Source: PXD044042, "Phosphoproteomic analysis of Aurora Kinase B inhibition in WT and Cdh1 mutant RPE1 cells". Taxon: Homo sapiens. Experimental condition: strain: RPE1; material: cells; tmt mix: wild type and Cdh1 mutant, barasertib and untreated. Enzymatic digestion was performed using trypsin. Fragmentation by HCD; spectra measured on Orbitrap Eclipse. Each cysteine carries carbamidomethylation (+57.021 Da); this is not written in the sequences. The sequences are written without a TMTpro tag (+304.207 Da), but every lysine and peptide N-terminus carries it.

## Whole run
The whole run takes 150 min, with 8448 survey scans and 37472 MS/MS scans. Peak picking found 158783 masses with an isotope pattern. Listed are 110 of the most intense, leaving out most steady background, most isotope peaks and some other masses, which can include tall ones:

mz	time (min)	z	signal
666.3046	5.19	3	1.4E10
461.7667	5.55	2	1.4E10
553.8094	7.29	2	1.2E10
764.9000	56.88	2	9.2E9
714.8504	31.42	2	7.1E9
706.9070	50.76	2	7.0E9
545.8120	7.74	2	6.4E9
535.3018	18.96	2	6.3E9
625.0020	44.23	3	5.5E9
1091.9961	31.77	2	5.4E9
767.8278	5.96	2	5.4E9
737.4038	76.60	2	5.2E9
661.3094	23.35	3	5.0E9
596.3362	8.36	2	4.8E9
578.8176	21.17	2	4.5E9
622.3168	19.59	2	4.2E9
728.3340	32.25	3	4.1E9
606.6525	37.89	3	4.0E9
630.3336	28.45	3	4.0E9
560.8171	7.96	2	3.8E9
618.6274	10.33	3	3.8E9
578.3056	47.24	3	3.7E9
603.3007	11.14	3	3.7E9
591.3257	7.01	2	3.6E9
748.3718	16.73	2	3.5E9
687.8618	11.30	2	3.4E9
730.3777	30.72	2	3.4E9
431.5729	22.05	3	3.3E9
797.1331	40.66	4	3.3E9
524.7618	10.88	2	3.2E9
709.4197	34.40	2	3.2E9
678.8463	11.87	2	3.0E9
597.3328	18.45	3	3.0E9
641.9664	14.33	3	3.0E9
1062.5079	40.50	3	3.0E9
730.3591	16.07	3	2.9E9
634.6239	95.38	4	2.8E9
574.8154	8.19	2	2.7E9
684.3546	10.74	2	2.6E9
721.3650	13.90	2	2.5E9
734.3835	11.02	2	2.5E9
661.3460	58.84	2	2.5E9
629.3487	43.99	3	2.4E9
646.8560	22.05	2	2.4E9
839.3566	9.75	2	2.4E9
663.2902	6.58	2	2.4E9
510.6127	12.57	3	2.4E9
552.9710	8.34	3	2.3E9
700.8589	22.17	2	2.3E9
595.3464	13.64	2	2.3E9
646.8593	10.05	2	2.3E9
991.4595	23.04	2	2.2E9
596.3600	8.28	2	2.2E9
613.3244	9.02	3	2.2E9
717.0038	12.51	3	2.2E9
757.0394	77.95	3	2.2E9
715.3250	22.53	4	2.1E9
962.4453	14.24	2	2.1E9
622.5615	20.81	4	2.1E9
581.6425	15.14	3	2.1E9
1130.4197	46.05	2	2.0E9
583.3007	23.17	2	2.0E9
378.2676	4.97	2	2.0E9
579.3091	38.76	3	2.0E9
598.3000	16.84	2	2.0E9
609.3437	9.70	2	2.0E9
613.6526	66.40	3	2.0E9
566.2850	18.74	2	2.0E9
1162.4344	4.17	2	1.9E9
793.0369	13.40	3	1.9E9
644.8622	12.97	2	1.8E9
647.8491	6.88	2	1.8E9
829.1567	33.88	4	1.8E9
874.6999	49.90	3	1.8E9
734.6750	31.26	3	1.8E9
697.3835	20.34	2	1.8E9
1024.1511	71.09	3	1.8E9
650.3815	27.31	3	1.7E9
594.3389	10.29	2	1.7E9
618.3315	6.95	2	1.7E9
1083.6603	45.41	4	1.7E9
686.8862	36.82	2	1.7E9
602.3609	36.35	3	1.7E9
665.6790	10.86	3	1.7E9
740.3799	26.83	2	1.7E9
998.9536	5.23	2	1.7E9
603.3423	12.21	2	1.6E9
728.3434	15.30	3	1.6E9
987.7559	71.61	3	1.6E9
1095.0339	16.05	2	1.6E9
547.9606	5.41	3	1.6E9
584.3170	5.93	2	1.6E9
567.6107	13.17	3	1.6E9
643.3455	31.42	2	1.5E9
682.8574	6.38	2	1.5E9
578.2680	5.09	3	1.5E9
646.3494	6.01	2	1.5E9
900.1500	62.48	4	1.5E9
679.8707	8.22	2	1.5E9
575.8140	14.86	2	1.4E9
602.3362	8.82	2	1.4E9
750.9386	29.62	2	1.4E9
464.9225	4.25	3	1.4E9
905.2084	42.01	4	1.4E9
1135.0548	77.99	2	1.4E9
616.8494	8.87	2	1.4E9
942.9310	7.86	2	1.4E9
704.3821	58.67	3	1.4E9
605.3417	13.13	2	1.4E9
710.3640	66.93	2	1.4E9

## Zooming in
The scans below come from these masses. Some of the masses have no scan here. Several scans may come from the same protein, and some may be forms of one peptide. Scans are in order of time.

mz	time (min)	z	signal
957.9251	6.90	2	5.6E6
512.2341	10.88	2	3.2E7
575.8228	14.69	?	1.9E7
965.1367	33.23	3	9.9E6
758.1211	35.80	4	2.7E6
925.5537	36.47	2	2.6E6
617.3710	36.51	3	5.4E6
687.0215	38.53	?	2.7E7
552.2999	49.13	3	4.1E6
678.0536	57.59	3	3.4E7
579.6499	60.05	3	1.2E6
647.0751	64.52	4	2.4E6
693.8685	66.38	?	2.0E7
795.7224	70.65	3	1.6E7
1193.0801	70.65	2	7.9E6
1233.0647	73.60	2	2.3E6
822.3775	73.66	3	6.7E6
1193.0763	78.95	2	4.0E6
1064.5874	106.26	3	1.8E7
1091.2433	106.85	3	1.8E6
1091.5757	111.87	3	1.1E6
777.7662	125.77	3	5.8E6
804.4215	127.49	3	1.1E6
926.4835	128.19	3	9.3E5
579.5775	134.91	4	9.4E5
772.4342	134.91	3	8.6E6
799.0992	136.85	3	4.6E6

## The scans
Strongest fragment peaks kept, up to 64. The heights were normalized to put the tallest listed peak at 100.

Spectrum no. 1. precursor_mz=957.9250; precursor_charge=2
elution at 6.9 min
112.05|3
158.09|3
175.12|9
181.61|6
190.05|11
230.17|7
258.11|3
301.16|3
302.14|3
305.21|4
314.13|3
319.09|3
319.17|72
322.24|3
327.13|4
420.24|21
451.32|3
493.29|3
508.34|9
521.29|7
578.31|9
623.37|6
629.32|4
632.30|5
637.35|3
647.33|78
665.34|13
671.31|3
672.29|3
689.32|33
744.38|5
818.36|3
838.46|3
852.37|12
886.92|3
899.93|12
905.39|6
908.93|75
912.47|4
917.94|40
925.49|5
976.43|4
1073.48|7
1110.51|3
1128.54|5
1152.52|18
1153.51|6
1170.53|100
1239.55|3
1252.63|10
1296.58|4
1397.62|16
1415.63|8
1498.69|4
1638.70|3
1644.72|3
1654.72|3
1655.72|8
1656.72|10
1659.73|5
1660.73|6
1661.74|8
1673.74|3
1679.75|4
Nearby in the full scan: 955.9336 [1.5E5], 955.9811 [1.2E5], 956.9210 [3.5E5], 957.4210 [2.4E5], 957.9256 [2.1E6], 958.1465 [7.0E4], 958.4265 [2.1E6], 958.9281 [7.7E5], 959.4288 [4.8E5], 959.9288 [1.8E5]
Annotation: 175.12: y1+; 319.17: y3+; 632.30: y6+; 689.32: y7+; 818.36: y8+; 905.39: y9+; 976.43: y10+; 1073.48: y11+; 1170.53: y12+; 420.24: b1+; 521.29: b2+; 578.31: b3+; 158.09: y1-NH3+; 301.16: y3-H2O+; 302.14: y3-NH3+; 671.31: y7-H2O+; 672.29: y7-NH3+; 1152.52: y12-H2O+; 1153.51: y12-NH3+; 1239.55: y13-H3PO4+; 1296.58: y14-H3PO4+; 1397.62: y15-H3PO4+; 647.33: b4-H3PO4+; 744.38: b5-H3PO4+; 912.47: b7-H3PO4+; 1128.54: b9-H3PO4+; 1498.69: b13-H3PO4+; 493.29: a2+; 908.93: precursor-H3PO4++; 314.13: internal PTD; 305.21: whole tag
Potential peptides:
#1 DTGS(+79.97)PPASEGPTDGSR (very strong)
From: KICSTOR complex protein ITFG2 (ITFG2, Q969R8)

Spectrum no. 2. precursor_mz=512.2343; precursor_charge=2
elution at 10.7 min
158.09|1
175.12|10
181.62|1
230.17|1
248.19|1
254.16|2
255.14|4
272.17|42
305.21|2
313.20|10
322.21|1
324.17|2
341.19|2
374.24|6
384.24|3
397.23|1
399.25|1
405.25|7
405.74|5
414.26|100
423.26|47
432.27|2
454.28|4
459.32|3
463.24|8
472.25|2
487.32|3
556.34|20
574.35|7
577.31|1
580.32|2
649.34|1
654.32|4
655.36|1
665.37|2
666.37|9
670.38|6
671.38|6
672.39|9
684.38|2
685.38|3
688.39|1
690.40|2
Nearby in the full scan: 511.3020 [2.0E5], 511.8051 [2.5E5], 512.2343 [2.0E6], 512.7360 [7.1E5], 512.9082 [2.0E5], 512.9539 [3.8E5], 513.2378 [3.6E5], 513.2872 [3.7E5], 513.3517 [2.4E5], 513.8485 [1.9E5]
Annotation: -
Potential peptides: unassigned

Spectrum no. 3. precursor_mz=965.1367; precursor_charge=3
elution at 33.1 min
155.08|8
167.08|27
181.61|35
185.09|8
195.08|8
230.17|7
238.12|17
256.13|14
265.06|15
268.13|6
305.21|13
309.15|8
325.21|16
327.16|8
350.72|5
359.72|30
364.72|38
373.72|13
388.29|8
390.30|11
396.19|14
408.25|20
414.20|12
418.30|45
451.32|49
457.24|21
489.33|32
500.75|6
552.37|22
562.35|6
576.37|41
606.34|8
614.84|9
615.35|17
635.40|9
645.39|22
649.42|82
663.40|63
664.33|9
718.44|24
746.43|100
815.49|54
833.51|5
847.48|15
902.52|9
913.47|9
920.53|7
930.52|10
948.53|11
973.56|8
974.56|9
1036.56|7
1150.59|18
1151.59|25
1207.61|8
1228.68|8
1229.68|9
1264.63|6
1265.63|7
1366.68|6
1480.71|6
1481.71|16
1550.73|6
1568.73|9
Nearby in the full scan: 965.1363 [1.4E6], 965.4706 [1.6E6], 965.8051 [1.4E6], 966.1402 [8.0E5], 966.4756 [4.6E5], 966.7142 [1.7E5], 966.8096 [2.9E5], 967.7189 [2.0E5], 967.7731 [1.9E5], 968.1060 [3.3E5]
Annotation: 451.32: y1+; 552.37: y2+; 649.42: y3+; 325.21: y3++; 913.47: y5+; 457.24: y5++; 500.75: y6++; 418.30: b1+; 489.33: b2+; 576.37: b3+; 663.40: b4+; 847.48: b6+; 948.53: b7+; 1150.59: b9+; 1207.61: b10+; 1264.63: b11+; 1480.71: b13+; 718.44: y4-H3PO4+; 359.72: y4-H3PO4++; 815.49: y5-H3PO4+; 408.25: y5-H3PO4++; 902.52: y6-H3PO4+; 973.56: y7-H3PO4+; 1228.68: y10-H3PO4+; 614.84: y10-H3PO4++; 645.39: b4-H2O+; 930.52: b7-H2O+; 390.30: a1+; 635.40: a4+; 920.53: a7+; 155.08: internal PG; 167.08: internal SP-H2O; 185.09: internal SP; 238.12: internal PGT-H2O; 256.13: internal PGT; 265.06: internal PS(+79.97); 327.16: internal PGTA; 414.20: internal PGTAS; 305.21: whole tag; 974.56: y7-H3PO4+ isotope; 1151.59: b9+ isotope; 1229.68: y10-H3PO4+ isotope; 1265.63: b11+ isotope
Potential peptides:
#1 LASSPSTSDGGTDSPGTASPS(+79.97)PTK (very strong)
From: BTB/POZ domain-containing protein KCTD3 (KCTD3, Q9Y597)

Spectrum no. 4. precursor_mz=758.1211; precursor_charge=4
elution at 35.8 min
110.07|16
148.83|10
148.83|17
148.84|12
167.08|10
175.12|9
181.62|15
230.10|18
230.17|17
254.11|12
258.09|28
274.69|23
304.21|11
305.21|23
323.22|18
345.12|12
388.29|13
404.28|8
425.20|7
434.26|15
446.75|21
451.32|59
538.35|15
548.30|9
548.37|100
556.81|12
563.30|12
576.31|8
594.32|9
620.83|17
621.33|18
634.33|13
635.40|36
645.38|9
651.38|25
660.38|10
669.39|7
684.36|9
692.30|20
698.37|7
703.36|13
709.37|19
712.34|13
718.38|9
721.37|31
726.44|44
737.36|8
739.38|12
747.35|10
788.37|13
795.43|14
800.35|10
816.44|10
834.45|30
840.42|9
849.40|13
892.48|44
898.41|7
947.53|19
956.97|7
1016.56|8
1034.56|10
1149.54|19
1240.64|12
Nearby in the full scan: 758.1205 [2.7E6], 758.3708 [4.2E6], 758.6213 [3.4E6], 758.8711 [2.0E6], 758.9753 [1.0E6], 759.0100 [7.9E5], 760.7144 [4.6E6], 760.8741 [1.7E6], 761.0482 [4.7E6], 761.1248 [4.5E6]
Annotation: 451.32: y1+; 548.37: y2+; 274.69: y2++; 635.40: y3+; 795.43: y4+; 892.48: y5+; 446.75: y5++; 434.26: b1+; 563.30: b2+; 634.33: b3+; 721.37: b4+; 834.45: b5+; 947.53: b6+; 1034.56: b7+; 703.36: b4-H2O+; 816.44: b5-H2O+; 1016.56: b7-H2O+; 1240.64: b9-H3PO4+; 620.83: b9-H3PO4++; 788.37: b12-H2O++; 230.10: internal PC-CO; 258.09: internal PC; 345.12: internal PCS; 110.07: imm(H); 305.21: whole tag; 621.33: b9-H3PO4++ isotope
Potential peptides:
#1 EEASLLSHS(+79.97)PGTSNQSQPCSPK (strong)
From: mRNA (2'-O-methyladenosine-N(6)-)-methyltransferase (PCIF1, Q9H4Z3)

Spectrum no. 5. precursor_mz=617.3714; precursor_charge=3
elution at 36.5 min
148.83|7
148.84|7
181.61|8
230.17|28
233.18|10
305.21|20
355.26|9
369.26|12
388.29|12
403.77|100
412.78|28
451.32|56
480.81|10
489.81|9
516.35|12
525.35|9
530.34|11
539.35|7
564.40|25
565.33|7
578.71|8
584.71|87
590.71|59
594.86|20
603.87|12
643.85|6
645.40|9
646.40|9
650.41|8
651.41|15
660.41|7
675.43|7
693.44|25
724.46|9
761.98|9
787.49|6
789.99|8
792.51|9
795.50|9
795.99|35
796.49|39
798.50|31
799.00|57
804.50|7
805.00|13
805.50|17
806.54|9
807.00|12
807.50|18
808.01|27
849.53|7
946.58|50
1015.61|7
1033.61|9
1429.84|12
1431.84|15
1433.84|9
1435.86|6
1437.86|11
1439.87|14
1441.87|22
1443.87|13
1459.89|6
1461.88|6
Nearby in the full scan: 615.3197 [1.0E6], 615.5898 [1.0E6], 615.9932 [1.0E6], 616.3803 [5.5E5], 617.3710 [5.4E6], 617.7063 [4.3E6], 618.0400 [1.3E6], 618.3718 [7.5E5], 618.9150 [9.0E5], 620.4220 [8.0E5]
Annotation: 451.32: y1+; 564.40: y2+; 693.44: y3+; 792.51: y4+; 849.53: y5+; 946.58: y6+; 369.26: b1++; 643.85: b6++; 675.43: y3-H2O+; 1015.61: y7-H3PO4+; 806.54: b2-H3PO4+; 403.77: b2-H3PO4++; 480.81: b4-H3PO4++; 530.34: b5-H3PO4++; 594.86: b6-H3PO4++; 651.41: b7-H3PO4++; 584.71: precursor-H3PO4+++; 305.21: whole tag
Potential peptides:
#1 KS(+79.97)PGVEIK (very strong)
From: BTB/POZ domain-containing protein KCTD3 (KCTD3, Q9Y597)

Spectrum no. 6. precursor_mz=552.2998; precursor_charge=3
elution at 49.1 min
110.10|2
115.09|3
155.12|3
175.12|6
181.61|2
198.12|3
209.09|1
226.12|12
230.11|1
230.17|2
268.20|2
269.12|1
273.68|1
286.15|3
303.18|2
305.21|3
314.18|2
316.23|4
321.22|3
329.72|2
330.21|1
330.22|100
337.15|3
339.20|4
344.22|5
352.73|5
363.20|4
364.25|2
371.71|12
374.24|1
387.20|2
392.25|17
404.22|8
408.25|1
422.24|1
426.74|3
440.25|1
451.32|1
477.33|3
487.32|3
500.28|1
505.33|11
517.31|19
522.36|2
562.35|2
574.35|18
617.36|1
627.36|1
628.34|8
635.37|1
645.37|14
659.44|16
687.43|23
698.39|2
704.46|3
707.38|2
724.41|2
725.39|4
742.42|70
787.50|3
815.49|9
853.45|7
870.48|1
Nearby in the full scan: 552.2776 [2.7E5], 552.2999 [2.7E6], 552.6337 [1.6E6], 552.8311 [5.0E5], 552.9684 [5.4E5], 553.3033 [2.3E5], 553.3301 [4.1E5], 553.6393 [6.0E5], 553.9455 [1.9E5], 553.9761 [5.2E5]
Annotation: 175.12: y1+; 303.18: y2+; 404.22: y3+; 517.31: y4+; 645.37: y5+; 742.42: y6+; 371.71: y6++; 870.48: y7+; 392.25: b1+; 505.33: b2+; 286.15: y2-NH3+; 387.20: y3-NH3+; 500.28: y4-NH3+; 627.36: y5-H2O+; 628.34: y5-NH3+; 314.18: y5-H2O++; 724.41: y6-H2O+; 725.39: y6-NH3+; 363.20: y6-NH3++; 853.45: y7-NH3+; 426.74: y7-H2O++; 487.32: b2-H2O+; 574.35: b3-H3PO4+; 687.43: b4-H3PO4+; 815.49: b5-H3PO4+; 364.25: a1+; 477.33: a2+; 198.12: internal QP-CO; 226.12: internal QP; 230.11: internal TQ; 339.20: internal LQP; 440.25: internal PQLT; 305.21: whole tag
Potential peptides:
#1 SLS(+79.97)LQPQLTQR (very strong)
From: Thromboxane A2 receptor (TBXA2R, P21731)

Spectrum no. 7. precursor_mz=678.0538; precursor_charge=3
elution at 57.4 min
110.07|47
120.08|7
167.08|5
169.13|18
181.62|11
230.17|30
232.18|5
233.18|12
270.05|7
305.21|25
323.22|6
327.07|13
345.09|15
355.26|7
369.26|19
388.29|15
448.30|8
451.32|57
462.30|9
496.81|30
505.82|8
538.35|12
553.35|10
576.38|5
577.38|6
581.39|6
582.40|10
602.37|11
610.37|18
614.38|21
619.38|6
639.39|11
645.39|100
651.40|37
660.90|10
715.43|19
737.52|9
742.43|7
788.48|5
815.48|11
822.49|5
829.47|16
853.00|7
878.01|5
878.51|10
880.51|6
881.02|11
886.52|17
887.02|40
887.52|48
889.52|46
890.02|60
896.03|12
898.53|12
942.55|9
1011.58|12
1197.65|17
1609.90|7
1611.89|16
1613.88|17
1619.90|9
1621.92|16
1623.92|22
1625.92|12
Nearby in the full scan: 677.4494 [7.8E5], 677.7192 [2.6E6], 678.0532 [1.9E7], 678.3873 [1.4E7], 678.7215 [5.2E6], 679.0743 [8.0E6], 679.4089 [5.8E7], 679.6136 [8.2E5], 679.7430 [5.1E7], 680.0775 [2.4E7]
Annotation: 451.32: y1+; 614.38: y2+; 715.43: y3+; 829.47: y4+; 942.55: y5+; 737.52: b1+; 369.26: b1++; 462.30: b2++; 1011.58: y6-H3PO4+; 1197.65: y7-H3PO4+; 496.81: b3-H3PO4++; 553.35: b4-H3PO4++; 610.37: b5-H3PO4++; 660.90: b6-H3PO4++; 742.43: b7-H3PO4++; 645.39: precursor-H3PO4+++; 305.21: whole tag
Potential peptides:
#1 KWS(+79.97)LNTYK (very strong)
From: Arfaptin-1 (ARFIP1, P53367)

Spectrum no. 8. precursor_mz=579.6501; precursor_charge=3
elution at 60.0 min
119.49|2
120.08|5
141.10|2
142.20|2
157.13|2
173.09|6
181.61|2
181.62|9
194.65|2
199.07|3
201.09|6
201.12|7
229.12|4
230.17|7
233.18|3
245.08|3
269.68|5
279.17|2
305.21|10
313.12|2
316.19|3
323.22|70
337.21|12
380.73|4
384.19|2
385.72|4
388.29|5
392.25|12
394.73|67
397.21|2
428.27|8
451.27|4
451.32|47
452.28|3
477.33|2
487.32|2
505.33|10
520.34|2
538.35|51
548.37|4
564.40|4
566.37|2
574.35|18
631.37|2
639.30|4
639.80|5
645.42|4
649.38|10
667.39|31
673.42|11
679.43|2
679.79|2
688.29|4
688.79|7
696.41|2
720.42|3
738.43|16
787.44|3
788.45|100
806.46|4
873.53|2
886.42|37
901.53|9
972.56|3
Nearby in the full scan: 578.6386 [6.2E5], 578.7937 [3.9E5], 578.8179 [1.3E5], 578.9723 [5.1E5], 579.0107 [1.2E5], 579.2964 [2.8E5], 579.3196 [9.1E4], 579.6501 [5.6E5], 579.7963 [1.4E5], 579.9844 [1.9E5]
Annotation: 451.32: y1+; 538.35: y2+; 269.68: y2++; 667.39: y3+; 738.43: y4+; 392.25: b1+; 505.33: b2+; 886.42: b5+; 520.34: y2-H2O+; 649.38: y3-H2O+; 720.42: y4-H2O+; 487.32: b2-H2O+; 574.35: b3-H3PO4+; 673.42: b4-H3PO4+; 788.45: b5-H3PO4+; 901.53: b6-H3PO4+; 972.56: b7-H3PO4+; 477.33: a2+; 173.09: internal AE-CO; 201.09: internal AE; 201.12: internal DL-CO; 229.12: internal DL; 305.21: whole tag
Potential peptides:
#1 SIS(+79.97)VDLAESK (very strong)
From: Kinetochore-associated protein DSN1 homolog (DSN1, Q9H410)

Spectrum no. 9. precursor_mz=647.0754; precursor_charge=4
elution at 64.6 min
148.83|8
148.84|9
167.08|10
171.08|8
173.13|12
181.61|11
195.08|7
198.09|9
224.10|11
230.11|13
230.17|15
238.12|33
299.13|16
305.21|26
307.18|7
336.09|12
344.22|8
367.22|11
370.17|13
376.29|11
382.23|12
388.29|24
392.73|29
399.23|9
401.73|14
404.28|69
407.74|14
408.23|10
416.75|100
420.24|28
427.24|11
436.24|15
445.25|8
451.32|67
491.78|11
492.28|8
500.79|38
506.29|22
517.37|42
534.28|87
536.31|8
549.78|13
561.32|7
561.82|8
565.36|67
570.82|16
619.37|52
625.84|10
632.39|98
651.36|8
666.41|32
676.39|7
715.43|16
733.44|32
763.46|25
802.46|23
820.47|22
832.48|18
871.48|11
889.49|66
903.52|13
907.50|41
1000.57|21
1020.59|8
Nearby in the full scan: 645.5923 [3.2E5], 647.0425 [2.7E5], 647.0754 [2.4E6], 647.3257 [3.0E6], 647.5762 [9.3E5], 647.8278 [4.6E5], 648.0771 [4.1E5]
Annotation: 451.32: y1+; 565.36: y2+; 666.41: y3+; 763.46: y4+; 382.23: y4++; 549.78: y7++; 404.28: b1+; 517.37: b2+; 632.39: b3+; 733.44: b4+; 820.47: b5+; 907.50: b6+; 1020.59: b7+; 832.48: y5-H3PO4+; 416.75: y5-H3PO4++; 903.52: y6-H3PO4+; 1000.57: y7-H3PO4+; 500.79: y7-H3PO4++; 536.31: y8-H3PO4++; 715.43: b4-H2O+; 802.46: b5-H2O+; 889.49: b6-H2O+; 376.29: a1+; 230.11: internal TQ; 336.09: internal S(+79.97)AP; 305.21: whole tag
Potential peptides:
#1 VLDTSSLTQS(+79.97)APAS(+79.97)PTNK (moderate)
#2 VLDTSSLT(+79.97)QSAPAS(+79.97)PTNK (very weak)
These differ only in where the modification sits.
From: Regulatory-associated protein of mTOR (RPTOR, Q8N122)

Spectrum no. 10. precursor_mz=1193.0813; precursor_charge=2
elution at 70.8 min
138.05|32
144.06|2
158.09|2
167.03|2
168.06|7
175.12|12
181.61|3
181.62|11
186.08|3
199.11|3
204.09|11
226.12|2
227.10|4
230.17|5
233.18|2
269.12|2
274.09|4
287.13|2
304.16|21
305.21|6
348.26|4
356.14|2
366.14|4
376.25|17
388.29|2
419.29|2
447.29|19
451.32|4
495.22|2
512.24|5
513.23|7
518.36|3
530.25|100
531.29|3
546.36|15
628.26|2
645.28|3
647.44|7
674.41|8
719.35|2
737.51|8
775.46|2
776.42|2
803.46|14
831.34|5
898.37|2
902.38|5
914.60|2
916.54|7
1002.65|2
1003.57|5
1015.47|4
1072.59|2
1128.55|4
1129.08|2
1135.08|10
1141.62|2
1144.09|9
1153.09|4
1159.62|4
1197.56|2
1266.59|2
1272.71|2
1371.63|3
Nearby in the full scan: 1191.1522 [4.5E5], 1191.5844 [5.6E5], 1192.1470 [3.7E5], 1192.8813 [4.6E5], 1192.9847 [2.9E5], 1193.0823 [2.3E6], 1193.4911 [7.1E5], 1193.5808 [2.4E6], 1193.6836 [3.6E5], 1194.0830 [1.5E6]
Annotation: 175.12: y1+; 304.16: y2+; 530.25: y4+; 645.28: y5+; 831.34: y7+; 902.38: y8+; 1015.47: y9+; 1128.55: y10+; 376.25: b1+; 447.29: b2+; 546.36: b3+; 674.41: b4+; 803.46: b5+; 916.54: b6+; 1003.57: b7+; 158.09: y1-NH3+; 287.13: y2-NH3+; 512.24: y4-H2O+; 513.23: y4-NH3+; 628.26: y5-NH3+; 1197.56: y11-H3PO4+; 1371.63: y13-H3PO4+; 1072.59: b8-H2O+; 1159.62: b9-H3PO4+; 1272.71: b10-H3PO4+; 348.26: a1+; 419.29: a2+; 518.36: a3+; 775.46: a5+; 1144.09: precursor-H3PO4++; 199.11: internal PE-CO; 227.10: internal PE; 356.14: internal PEE; 305.21: whole tag
Potential peptides:
#1 AAVQELSSS(+79.97)ILAGEDPEER (moderate)
#2 AAVQELSS(+79.97)SILAGEDPEER (very weak)
These differ only in where the modification sits.
From: Presenilin-1 (PSEN1, P49768)

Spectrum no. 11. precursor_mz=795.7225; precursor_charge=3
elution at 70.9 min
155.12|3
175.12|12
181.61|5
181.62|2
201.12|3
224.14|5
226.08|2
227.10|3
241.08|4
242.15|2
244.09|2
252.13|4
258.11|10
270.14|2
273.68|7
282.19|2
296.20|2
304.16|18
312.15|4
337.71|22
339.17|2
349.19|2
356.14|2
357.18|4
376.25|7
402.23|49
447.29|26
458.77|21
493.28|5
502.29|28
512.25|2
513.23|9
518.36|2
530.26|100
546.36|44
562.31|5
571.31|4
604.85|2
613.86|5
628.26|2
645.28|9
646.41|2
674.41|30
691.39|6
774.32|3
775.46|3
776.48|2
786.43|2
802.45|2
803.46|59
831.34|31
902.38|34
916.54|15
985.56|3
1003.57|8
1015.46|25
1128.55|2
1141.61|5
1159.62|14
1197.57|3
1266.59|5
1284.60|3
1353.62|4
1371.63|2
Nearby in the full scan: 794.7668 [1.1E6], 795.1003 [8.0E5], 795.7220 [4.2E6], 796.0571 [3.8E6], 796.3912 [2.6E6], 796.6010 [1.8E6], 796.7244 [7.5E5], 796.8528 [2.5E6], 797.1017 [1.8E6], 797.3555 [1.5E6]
Annotation: 175.12: y1+; 304.16: y2+; 530.26: y4+; 645.28: y5+; 774.32: y6+; 831.34: y7+; 902.38: y8+; 1015.46: y9+; 1128.55: y10+; 376.25: b1+; 447.29: b2+; 546.36: b3+; 674.41: b4+; 803.46: b5+; 916.54: b6+; 1003.57: b7+; 512.25: y4-H2O+; 513.23: y4-NH3+; 628.26: y5-NH3+; 1197.57: y11-H3PO4+; 1284.60: y12-H3PO4+; 1371.63: y13-H3PO4+; 786.43: b5-NH3+; 985.56: b7-H2O+; 1159.62: b9-H3PO4+; 518.36: a3+; 646.41: a4+; 775.46: a5+; 201.12: internal LS; 227.10: internal PE; 242.15: internal LAG; 258.11: internal QE; 339.17: internal VQE-H2O; 356.14: internal PEE; 357.18: internal VQE
Potential peptides:
#1 AAVQELSSS(+79.97)ILAGEDPEER (moderate)
#2 AAVQELSS(+79.97)SILAGEDPEER (very weak)
These differ only in where the modification sits.
From: Presenilin-1 (PSEN1, P49768)

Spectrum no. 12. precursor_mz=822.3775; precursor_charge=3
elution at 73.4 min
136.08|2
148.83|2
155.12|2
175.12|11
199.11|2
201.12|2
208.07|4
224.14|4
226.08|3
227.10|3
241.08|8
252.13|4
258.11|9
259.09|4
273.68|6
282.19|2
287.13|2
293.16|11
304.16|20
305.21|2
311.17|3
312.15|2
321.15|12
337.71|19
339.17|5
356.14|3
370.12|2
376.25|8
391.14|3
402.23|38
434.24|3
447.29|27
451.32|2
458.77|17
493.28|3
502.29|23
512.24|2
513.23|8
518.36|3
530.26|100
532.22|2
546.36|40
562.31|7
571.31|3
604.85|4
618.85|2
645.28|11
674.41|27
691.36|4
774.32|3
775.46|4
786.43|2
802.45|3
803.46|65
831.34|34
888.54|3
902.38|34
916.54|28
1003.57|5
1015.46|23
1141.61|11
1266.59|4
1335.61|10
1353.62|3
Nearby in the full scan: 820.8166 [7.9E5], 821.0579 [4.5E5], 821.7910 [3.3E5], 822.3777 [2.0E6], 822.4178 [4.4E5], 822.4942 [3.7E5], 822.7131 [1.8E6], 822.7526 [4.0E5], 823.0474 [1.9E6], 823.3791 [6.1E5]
Annotation: 175.12: y1+; 304.16: y2+; 530.26: y4+; 645.28: y5+; 774.32: y6+; 831.34: y7+; 902.38: y8+; 1015.46: y9+; 376.25: b1+; 447.29: b2+; 546.36: b3+; 674.41: b4+; 803.46: b5+; 916.54: b6+; 1003.57: b7+; 287.13: y2-NH3+; 512.24: y4-H2O+; 513.23: y4-NH3+; 786.43: b5-NH3+; 518.36: a3+; 775.46: a5+; 888.54: a6+; 199.11: internal PE-CO; 201.12: internal LS; 227.10: internal PE; 241.08: internal EE-H2O; 258.11: internal QE; 259.09: internal EE; 356.14: internal PEE; 305.21: whole tag
Potential peptides:
#1 AAVQELSS(+79.97)S(+79.97)ILAGEDPEER (strong)
From: Presenilin-1 (PSEN1, P49768)

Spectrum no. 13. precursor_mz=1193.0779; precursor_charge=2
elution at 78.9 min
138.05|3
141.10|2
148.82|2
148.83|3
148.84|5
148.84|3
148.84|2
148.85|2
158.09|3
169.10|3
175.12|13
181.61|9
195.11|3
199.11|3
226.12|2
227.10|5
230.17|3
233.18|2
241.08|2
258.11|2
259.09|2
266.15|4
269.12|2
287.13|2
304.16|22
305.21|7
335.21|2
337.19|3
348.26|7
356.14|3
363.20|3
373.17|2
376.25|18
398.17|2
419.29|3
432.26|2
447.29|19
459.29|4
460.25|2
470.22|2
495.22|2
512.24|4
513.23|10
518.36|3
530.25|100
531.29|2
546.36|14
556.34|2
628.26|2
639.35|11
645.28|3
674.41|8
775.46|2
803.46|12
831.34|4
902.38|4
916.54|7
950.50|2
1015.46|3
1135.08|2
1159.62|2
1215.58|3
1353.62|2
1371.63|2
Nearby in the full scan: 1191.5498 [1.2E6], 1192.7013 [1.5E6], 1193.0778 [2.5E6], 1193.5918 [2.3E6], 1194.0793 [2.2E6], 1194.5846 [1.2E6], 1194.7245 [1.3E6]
Annotation: 175.12: y1+; 304.16: y2+; 530.25: y4+; 645.28: y5+; 831.34: y7+; 902.38: y8+; 1015.46: y9+; 1215.58: y11+; 376.25: b1+; 447.29: b2+; 546.36: b3+; 674.41: b4+; 803.46: b5+; 916.54: b6+; 158.09: y1-NH3+; 287.13: y2-NH3+; 512.24: y4-H2O+; 513.23: y4-NH3+; 628.26: y5-NH3+; 1371.63: y13-H3PO4+; 1159.62: b9-H3PO4+; 348.26: a1+; 419.29: a2+; 518.36: a3+; 775.46: a5+; 199.11: internal PE-CO; 227.10: internal PE; 241.08: internal EE-H2O; 258.11: internal QE; 259.09: internal EE; 356.14: internal PEE; 305.21: whole tag
Potential peptides:
#1 AAVQELSS(+79.97)SILAGEDPEER (weak)
#2 AAVQELS(+79.97)SSILAGEDPEER (weak)
These differ only in where the modification sits.
From: Presenilin-1 (PSEN1, P49768)

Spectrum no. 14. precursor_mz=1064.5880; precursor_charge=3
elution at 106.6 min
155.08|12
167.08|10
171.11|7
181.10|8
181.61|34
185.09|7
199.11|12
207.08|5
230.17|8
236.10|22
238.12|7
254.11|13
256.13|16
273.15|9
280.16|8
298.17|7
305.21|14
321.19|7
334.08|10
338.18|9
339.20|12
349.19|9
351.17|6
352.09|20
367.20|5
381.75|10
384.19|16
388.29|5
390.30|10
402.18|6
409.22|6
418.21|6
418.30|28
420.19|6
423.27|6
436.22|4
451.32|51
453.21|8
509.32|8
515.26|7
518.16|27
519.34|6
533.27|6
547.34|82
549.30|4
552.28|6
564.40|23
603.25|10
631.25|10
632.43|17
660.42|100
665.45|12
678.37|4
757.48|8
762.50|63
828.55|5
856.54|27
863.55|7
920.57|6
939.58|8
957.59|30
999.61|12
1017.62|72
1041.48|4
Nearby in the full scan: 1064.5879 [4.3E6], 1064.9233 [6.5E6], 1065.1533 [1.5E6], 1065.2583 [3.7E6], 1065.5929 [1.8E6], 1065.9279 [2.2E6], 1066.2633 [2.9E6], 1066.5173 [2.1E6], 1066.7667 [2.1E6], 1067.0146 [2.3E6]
Annotation: 451.32: y1+; 564.40: y2+; 665.45: y3+; 762.50: y4+; 381.75: y4++; 863.55: y5+; 920.57: y6+; 1017.62: y7+; 509.32: y7++; 418.30: b1+; 547.34: b2+; 660.42: b3+; 757.48: b4+; 856.54: b5+; 957.59: b6+; 423.27: y5-H2O++; 999.61: y7-H2O+; 939.58: b6-H2O+; 390.30: a1+; 519.34: a2+; 632.43: a3+; 828.55: a5+; 155.08: internal PG; 167.08: internal PS-H2O; 171.11: internal TP-CO; 181.10: internal TP-H2O; 185.09: internal PS; 199.11: internal TP; 238.12: internal PTG-H2O; 256.13: internal PTG; 280.16: internal PVT-H2O; 298.17: internal PVT; 334.08: internal PSS(+79.97)-H2O; 352.09: internal PSS(+79.97); 384.19: internal PTGQ; 305.21: whole tag
Potential peptides:
#1 IEIPVTPTGQSVPSS(+79.97)PSIPGTPTLK (weak)
#2 IEIPVTPTGQSVPSSPS(+79.97)IPGTPTLK (very weak)
#3 IEIPVTPT(+79.97)GQSVPSSPSIPGTPTLK (very weak)
#4 IEIPVTPTGQS(+79.97)VPSSPSIPGTPTLK (very weak)
These differ only in where the modification sits.
From: mRNA (2'-O-methyladenosine-N(6)-)-methyltransferase (PCIF1, Q9H4Z3)

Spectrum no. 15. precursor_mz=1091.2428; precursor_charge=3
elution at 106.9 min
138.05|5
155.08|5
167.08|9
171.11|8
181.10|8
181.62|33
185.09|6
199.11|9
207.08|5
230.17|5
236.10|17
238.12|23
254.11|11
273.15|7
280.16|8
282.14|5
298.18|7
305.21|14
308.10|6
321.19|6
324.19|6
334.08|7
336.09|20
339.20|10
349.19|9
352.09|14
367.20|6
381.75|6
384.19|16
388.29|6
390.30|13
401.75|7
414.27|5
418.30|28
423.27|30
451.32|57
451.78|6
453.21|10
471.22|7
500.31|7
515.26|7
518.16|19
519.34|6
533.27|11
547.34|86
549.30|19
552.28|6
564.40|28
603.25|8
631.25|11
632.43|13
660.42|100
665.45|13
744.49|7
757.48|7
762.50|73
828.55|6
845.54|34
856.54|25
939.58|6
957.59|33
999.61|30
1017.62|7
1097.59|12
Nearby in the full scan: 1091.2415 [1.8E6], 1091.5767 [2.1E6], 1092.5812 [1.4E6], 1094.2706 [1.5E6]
Annotation: 451.32: y1+; 564.40: y2+; 665.45: y3+; 762.50: y4+; 381.75: y4++; 1097.59: y7+; 549.30: y7++; 418.30: b1+; 547.34: b2+; 660.42: b3+; 757.48: b4+; 856.54: b5+; 957.59: b6+; 744.49: y4-H2O+; 845.54: y5-H3PO4+; 423.27: y5-H3PO4++; 451.78: y6-H3PO4++; 999.61: y7-H3PO4+; 500.31: y7-H3PO4++; 939.58: b6-H2O+; 390.30: a1+; 519.34: a2+; 632.43: a3+; 828.55: a5+; 155.08: internal PG; 167.08: internal PS-H2O; 171.11: internal TP-CO; 181.10: internal TP-H2O; 185.09: internal PS; 199.11: internal TP; 280.16: internal PVT-H2O; 298.18: internal PVT; 334.08: internal PSS(+79.97)-H2O; 336.09: internal PGT(+79.97); 352.09: internal PSS(+79.97); 384.19: internal PTGQ; 471.22: internal PTGQS; 305.21: whole tag
Potential peptides:
#1 IEIPVTPTGQSVPSS(+79.97)PSIPGT(+79.97)PTLK (weak)
#2 IEIPVTPTGQSVPSSPS(+79.97)IPGT(+79.97)PTLK (very weak)
#3 IEIPVTPTGQS(+79.97)VPSSPSIPGT(+79.97)PTLK (very weak)
#4 IEIPVTPT(+79.97)GQSVPSSPSIPGT(+79.97)PTLK (very weak)
These differ only in where the modification sits.
From: mRNA (2'-O-methyladenosine-N(6)-)-methyltransferase (PCIF1, Q9H4Z3)

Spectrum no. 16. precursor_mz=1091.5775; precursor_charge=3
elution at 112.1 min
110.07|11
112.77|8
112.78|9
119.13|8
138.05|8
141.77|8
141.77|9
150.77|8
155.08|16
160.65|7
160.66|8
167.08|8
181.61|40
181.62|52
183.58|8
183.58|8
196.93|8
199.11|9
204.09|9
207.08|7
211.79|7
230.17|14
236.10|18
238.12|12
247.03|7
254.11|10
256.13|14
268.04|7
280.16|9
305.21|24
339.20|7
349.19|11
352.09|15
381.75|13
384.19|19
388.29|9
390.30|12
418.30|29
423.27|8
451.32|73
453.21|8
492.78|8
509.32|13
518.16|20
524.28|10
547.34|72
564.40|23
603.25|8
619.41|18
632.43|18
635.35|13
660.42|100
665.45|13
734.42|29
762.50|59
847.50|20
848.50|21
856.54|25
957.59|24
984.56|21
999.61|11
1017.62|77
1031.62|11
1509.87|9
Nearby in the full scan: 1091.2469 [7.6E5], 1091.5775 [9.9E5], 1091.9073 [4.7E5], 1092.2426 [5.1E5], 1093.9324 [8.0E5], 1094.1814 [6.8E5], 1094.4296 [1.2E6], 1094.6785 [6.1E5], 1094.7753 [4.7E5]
Annotation: 451.32: y1+; 564.40: y2+; 665.45: y3+; 762.50: y4+; 381.75: y4++; 1017.62: y7+; 509.32: y7++; 418.30: b1+; 547.34: b2+; 660.42: b3+; 856.54: b5+; 957.59: b6+; 423.27: y5-H2O++; 999.61: y7-H2O+; 390.30: a1+; 632.43: a3+; 155.08: internal PG; 199.11: internal TP; 238.12: internal PGT-H2O; 256.13: internal PGT; 352.09: internal PSS(+79.97); 305.21: whole tag
Potential peptides:
#1 IEIPVTPT(+79.97)GQSVPSS(+79.97)PSIPGTPTLK at M+1 (very weak)
#2 IEIPVTPTGQSVPS(+79.97)S(+79.97)PSIPGTPTLK at M+1 (very weak)
#3 IEIPVTPTGQS(+79.97)VPSS(+79.97)PSIPGTPTLK at M+1 (very weak)
#4 IEIPVTPTGQSVPSS(+79.97)PS(+79.97)IPGTPTLK at M+1 (very weak)
These differ only in where the modification sits.
From: mRNA (2'-O-methyladenosine-N(6)-)-methyltransferase (PCIF1, Q9H4Z3), if the peptide is right

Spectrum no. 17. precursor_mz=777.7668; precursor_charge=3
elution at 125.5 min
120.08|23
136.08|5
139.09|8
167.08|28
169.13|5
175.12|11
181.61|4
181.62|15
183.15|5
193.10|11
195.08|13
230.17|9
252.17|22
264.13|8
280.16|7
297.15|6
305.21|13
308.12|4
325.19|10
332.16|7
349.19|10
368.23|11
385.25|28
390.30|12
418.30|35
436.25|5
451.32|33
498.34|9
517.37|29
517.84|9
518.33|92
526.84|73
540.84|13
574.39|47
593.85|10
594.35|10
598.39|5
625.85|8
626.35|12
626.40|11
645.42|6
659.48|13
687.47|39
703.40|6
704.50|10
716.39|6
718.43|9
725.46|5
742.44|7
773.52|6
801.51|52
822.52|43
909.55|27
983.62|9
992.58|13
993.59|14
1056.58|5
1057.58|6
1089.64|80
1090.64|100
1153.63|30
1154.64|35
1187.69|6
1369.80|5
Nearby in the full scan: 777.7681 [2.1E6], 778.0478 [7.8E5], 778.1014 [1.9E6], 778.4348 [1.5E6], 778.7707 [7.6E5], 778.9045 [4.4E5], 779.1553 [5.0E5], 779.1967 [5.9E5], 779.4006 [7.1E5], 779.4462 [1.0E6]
Annotation: 175.12: y1+; 385.25: y3+; 498.34: y4+; 626.40: y5+; 725.46: y6+; 822.52: y7+; 909.55: y8+; 1056.58: y9+; 1153.63: y10+; 625.85: y11++; 418.30: b1+; 517.37: b2+; 574.39: b3+; 687.47: b4+; 801.51: b5+; 368.23: y3-NH3+; 992.58: y9-CH4SO+; 1089.64: y10-CH4SO+; 593.85: y11-CH4SO++; 983.62: b7-H3PO4+; 390.30: a1+; 659.48: a4+; 773.52: a5+; 325.19: internal PVQ; 305.21: whole tag; 594.35: y11-CH4SO++ isotope; 626.35: y11++ isotope; 993.59: y9-CH4SO+ isotope; 1057.58: y9+ isotope; 1090.64: y10-CH4SO+ isotope; 1154.64: y10+ isotope
Potential peptides:
#1 LVGLNLS(+79.97)PPM(+15.99)SPVQLPLR (very strong)
From: Spindle and centriole-associated protein 1 (SPICE1, Q8N0Z3)

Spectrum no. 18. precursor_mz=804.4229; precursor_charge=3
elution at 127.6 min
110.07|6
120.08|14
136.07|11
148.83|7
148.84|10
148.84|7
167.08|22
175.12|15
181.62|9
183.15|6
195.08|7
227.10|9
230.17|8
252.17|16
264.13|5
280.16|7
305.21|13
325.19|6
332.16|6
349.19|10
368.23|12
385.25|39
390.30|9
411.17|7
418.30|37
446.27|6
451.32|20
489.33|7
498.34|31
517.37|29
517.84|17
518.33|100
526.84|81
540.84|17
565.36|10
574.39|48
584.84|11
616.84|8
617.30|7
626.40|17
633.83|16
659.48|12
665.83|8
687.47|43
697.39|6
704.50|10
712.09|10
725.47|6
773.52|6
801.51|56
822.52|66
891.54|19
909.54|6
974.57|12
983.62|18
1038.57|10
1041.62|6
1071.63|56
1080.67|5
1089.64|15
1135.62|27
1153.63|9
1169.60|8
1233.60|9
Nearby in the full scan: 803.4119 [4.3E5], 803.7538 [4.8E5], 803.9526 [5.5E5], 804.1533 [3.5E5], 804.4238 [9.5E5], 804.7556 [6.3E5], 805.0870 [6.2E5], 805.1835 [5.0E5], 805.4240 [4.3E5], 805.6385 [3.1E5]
Compared with scan 17, the neutral mass is about 79.97 Da heavier. Recurring here: that scan's b4+, b5+, y1+, y3+, y4+, y5+, y6+ and y7+. Shifted by that mass, divided by the ion's charge: scan 17's y10+ to 1233.60, y11++ to 665.83.
Annotation: 175.12: y1+; 385.25: y3+; 498.34: y4+; 626.40: y5+; 725.47: y6+; 822.52: y7+; 1233.60: y10+; 617.30: y10++; 665.83: y11++; 418.30: b1+; 517.37: b2+; 574.39: b3+; 687.47: b4+; 801.51: b5+; 368.23: y3-NH3+; 891.54: y8-H3PO4+; 446.27: y8-H3PO4++; 1038.57: y9-H3PO4+; 1135.62: y10-H3PO4+; 1169.60: y10-CH4SO+; 616.84: y11-H3PO4++; 633.83: y11-CH4SO++; 983.62: b7-H3PO4+; 1080.67: b8-H3PO4+; 390.30: a1+; 659.48: a4+; 773.52: a5+; 325.19: internal PVQ; 305.21: whole tag
Potential peptides:
#1 LVGLNLS(+79.97)PPM(+15.99)S(+79.97)PVQLPLR (very strong)
From: Spindle and centriole-associated protein 1 (SPICE1, Q8N0Z3)

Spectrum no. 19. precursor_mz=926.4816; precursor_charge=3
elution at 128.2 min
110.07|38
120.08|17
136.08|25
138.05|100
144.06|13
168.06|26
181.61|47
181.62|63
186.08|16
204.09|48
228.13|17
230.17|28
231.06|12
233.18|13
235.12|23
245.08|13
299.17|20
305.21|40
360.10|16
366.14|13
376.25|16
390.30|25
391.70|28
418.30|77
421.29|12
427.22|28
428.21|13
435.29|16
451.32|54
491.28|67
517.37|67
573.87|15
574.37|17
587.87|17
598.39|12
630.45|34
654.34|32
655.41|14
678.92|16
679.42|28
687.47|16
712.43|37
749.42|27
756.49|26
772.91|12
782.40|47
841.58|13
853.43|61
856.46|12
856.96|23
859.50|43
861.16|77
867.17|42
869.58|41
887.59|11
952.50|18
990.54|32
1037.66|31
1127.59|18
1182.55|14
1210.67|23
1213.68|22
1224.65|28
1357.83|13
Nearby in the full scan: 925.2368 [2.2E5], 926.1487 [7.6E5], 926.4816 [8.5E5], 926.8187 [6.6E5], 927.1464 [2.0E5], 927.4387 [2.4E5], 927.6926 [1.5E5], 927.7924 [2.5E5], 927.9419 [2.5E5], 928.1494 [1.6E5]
Annotation: -
Potential peptides: none found

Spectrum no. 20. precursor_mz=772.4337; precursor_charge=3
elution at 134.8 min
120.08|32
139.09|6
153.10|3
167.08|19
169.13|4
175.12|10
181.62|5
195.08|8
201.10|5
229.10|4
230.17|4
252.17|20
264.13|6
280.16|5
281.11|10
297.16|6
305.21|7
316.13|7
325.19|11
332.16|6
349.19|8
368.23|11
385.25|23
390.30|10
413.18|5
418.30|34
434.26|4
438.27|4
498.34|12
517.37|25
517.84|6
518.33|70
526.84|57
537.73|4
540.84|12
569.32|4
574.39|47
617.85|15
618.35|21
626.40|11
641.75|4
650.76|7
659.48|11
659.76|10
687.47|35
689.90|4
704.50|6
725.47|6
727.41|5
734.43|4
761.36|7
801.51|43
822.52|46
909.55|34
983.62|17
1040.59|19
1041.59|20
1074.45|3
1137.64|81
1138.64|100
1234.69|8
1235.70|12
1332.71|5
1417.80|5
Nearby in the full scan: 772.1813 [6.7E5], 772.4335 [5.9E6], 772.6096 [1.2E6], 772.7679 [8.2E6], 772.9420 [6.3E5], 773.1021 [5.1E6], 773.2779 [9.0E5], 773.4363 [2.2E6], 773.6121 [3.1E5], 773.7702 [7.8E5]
Relative to scan 17, this peptide measures about 16.00 Da lighter. Recurring here: that scan's b5+, y1+, y3+, y4+, y5+, y6+, y7+ and y8+. Moved by the same mass, divided by the ion's charge: that scan's y9+ to 1040.59, y10+ to 1137.64, y11++ to 617.85.
Annotation: 175.12: y1+; 385.25: y3+; 498.34: y4+; 626.40: y5+; 725.47: y6+; 822.52: y7+; 909.55: y8+; 1040.59: y9+; 1137.64: y10+; 569.32: y10++; 1234.69: y11+; 617.85: y11++; 418.30: b1+; 517.37: b2+; 574.39: b3+; 687.47: b4+; 801.51: b5+; 368.23: y3-NH3+; 983.62: b7-H3PO4+; 390.30: a1+; 659.48: a4+; 201.10: internal PM-CO; 229.10: internal PM; 316.13: internal PMS; 325.19: internal PVQ; 413.18: internal PPMS; 438.27: internal PVQL; 305.21: whole tag; 618.35: y11++ isotope; 1041.59: y9+ isotope; 1138.64: y10+ isotope
Potential peptides:
#1 LVGLNLS(+79.97)PPMSPVQLPLR (very strong)
From: Spindle and centriole-associated protein 1 (SPICE1, Q8N0Z3)

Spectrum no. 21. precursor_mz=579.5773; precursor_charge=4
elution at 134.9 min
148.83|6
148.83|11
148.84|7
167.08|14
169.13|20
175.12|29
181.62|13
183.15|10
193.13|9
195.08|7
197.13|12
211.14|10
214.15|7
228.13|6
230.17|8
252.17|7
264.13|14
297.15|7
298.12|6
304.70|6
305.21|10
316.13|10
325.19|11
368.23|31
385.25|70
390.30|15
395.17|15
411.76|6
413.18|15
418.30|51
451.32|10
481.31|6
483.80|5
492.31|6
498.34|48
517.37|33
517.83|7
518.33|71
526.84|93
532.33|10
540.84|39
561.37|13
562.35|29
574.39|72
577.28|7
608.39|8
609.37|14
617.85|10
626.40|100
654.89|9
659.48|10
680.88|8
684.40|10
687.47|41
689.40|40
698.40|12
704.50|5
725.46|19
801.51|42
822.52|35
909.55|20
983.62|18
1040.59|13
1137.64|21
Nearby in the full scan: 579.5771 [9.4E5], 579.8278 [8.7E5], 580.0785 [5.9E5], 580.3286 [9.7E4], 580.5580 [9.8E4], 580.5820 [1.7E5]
The same neutral mass as scan 20, at another charge and at about the same time. Recurring here: that scan's y4+, y5+, y6+, y7+, y8+, y9+, y10+ and y11++.
Annotation: 175.12: y1+; 385.25: y3+; 193.13: y3++; 498.34: y4+; 626.40: y5+; 725.46: y6+; 822.52: y7+; 411.76: y7++; 909.55: y8+; 1040.59: y9+; 1137.64: y10+; 617.85: y11++; 418.30: b1+; 517.37: b2+; 574.39: b3+; 687.47: b4+; 801.51: b5+; 368.23: y3-NH3+; 481.31: y4-NH3+; 609.37: y5-NH3+; 983.62: b7-H3PO4+; 390.30: a1+; 659.48: a4+; 169.13: internal PV-CO; 183.15: internal LP-CO; 197.13: internal PV; 211.14: internal LP; 228.13: internal LN; 298.12: internal PMS-H2O; 316.13: internal PMS; 325.19: internal PVQ; 413.18: internal PPMS; 305.21: whole tag
Potential peptides:
#1 LVGLNLS(+79.97)PPMSPVQLPLR (very strong)
From: Spindle and centriole-associated protein 1 (SPICE1, Q8N0Z3)

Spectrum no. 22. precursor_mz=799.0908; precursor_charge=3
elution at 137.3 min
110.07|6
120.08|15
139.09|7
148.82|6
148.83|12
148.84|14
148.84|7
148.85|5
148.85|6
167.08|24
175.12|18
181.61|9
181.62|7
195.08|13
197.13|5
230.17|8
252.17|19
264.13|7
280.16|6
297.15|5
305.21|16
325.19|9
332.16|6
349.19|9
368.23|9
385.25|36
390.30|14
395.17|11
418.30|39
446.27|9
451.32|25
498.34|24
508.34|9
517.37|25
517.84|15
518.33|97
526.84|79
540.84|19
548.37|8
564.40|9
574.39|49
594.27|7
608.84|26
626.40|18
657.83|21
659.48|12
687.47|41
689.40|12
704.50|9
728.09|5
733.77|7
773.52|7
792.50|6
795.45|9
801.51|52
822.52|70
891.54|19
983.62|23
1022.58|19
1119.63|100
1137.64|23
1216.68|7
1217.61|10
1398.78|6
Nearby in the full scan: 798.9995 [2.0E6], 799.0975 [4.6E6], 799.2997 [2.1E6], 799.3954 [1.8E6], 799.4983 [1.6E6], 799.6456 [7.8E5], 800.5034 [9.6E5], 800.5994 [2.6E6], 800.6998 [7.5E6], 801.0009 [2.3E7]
Compared with scan 21, the neutral mass is about 79.97 Da heavier. Shared peaks include scan 21's b3+, b4+, b5+, y1+, y3+, y4+, y5+ and y7+. Moved by the same mass, divided by the ion's charge: scan 21's y10+ to 1217.61, y11++ to 657.83.
Annotation: 175.12: y1+; 385.25: y3+; 498.34: y4+; 626.40: y5+; 822.52: y7+; 1217.61: y10+; 657.83: y11++; 418.30: b1+; 517.37: b2+; 574.39: b3+; 687.47: b4+; 801.51: b5+; 368.23: y3-NH3+; 891.54: y8-H3PO4+; 446.27: y8-H3PO4++; 1022.58: y9-H3PO4+; 1119.63: y10-H3PO4+; 1216.68: y11-H3PO4+; 608.84: y11-H3PO4++; 983.62: b7-H3PO4+; 390.30: a1+; 659.48: a4+; 773.52: a5+; 197.13: internal PV; 325.19: internal PVQ; 305.21: whole tag
Potential peptides:
#1 LVGLNLS(+79.97)PPMS(+79.97)PVQLPLR (very strong)
From: Spindle and centriole-associated protein 1 (SPICE1, Q8N0Z3)

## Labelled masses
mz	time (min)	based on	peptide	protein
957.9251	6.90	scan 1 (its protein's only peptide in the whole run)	DTGS(+79.97)PPASEGPTDGSR	ITFG2 (rests on one peptide)
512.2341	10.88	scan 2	unknown	-
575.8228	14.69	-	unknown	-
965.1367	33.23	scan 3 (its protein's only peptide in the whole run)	LASSPSTSDGGTDSPGTASPS(+79.97)PTK	KCTD3 (rests on one peptide)
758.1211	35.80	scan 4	EEASLLSHS(+79.97)PGTSNQSQPCSPK	PCIF1
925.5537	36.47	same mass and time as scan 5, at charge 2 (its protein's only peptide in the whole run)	KS(+79.97)PGVEIK	KCTD3 (rests on one peptide)
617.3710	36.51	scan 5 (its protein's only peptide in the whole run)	KS(+79.97)PGVEIK	KCTD3 (rests on one peptide)
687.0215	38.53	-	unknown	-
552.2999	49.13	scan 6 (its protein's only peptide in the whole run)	SLS(+79.97)LQPQLTQR	TBXA2R (rests on one peptide)
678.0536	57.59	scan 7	KWS(+79.97)LNTYK	ARFIP1
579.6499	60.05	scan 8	SIS(+79.97)VDLAESK	DSN1
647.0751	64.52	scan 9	VLDTSSLTQS(+79.97)APAS(+79.97)PTNK (site uncertain)	RPTOR
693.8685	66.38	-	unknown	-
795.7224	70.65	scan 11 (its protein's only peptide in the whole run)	AAVQELSSS(+79.97)ILAGEDPEER (site uncertain)	PSEN1 (rests on one peptide)
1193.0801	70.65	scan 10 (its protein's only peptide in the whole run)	AAVQELSSS(+79.97)ILAGEDPEER (site uncertain)	PSEN1 (rests on one peptide)
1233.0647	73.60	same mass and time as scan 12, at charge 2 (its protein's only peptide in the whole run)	AAVQELSS(+79.97)S(+79.97)ILAGEDPEER	PSEN1 (rests on one peptide)
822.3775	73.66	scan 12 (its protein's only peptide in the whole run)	AAVQELSS(+79.97)S(+79.97)ILAGEDPEER	PSEN1 (rests on one peptide)
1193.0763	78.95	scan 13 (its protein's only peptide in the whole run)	AAVQELSS(+79.97)SILAGEDPEER (site uncertain)	PSEN1 (rests on one peptide)
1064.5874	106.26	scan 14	IEIPVTPTGQSVPSS(+79.97)PSIPGTPTLK (site uncertain)	PCIF1
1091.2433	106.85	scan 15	IEIPVTPTGQSVPSS(+79.97)PSIPGT(+79.97)PTLK (site uncertain)	PCIF1
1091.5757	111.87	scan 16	IEIPVTPT(+79.97)GQSVPSS(+79.97)PSIPGTPTLK at M+1 (only a guess)	PCIF1, if the peptide is right
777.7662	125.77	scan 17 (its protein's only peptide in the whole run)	LVGLNLS(+79.97)PPM(+15.99)SPVQLPLR	SPICE1 (rests on one peptide)
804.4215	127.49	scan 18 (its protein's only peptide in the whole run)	LVGLNLS(+79.97)PPM(+15.99)S(+79.97)PVQLPLR	SPICE1 (rests on one peptide)
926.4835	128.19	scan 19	unknown	-
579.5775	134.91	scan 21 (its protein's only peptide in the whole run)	LVGLNLS(+79.97)PPMSPVQLPLR	SPICE1 (rests on one peptide)
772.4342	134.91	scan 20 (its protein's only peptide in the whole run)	LVGLNLS(+79.97)PPMSPVQLPLR	SPICE1 (rests on one peptide)
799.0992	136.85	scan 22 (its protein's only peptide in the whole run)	LVGLNLS(+79.97)PPMS(+79.97)PVQLPLR	SPICE1 (rests on one peptide)

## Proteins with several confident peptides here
- Scans 3 and 5: 2 peptides of BTB/POZ domain-containing protein KCTD3 (KCTD3, Q9Y597). These scans cover residues 710-717 and 773-796 of its 815 residues.
- Scans 4, 14 and 15: 2 peptides of mRNA (2'-O-methyladenosine-N(6)-)-methyltransferase (PCIF1, Q9H4Z3). These scans cover residues 11-32 and 130-154 of its 704 residues. Scan 16 may belong here too.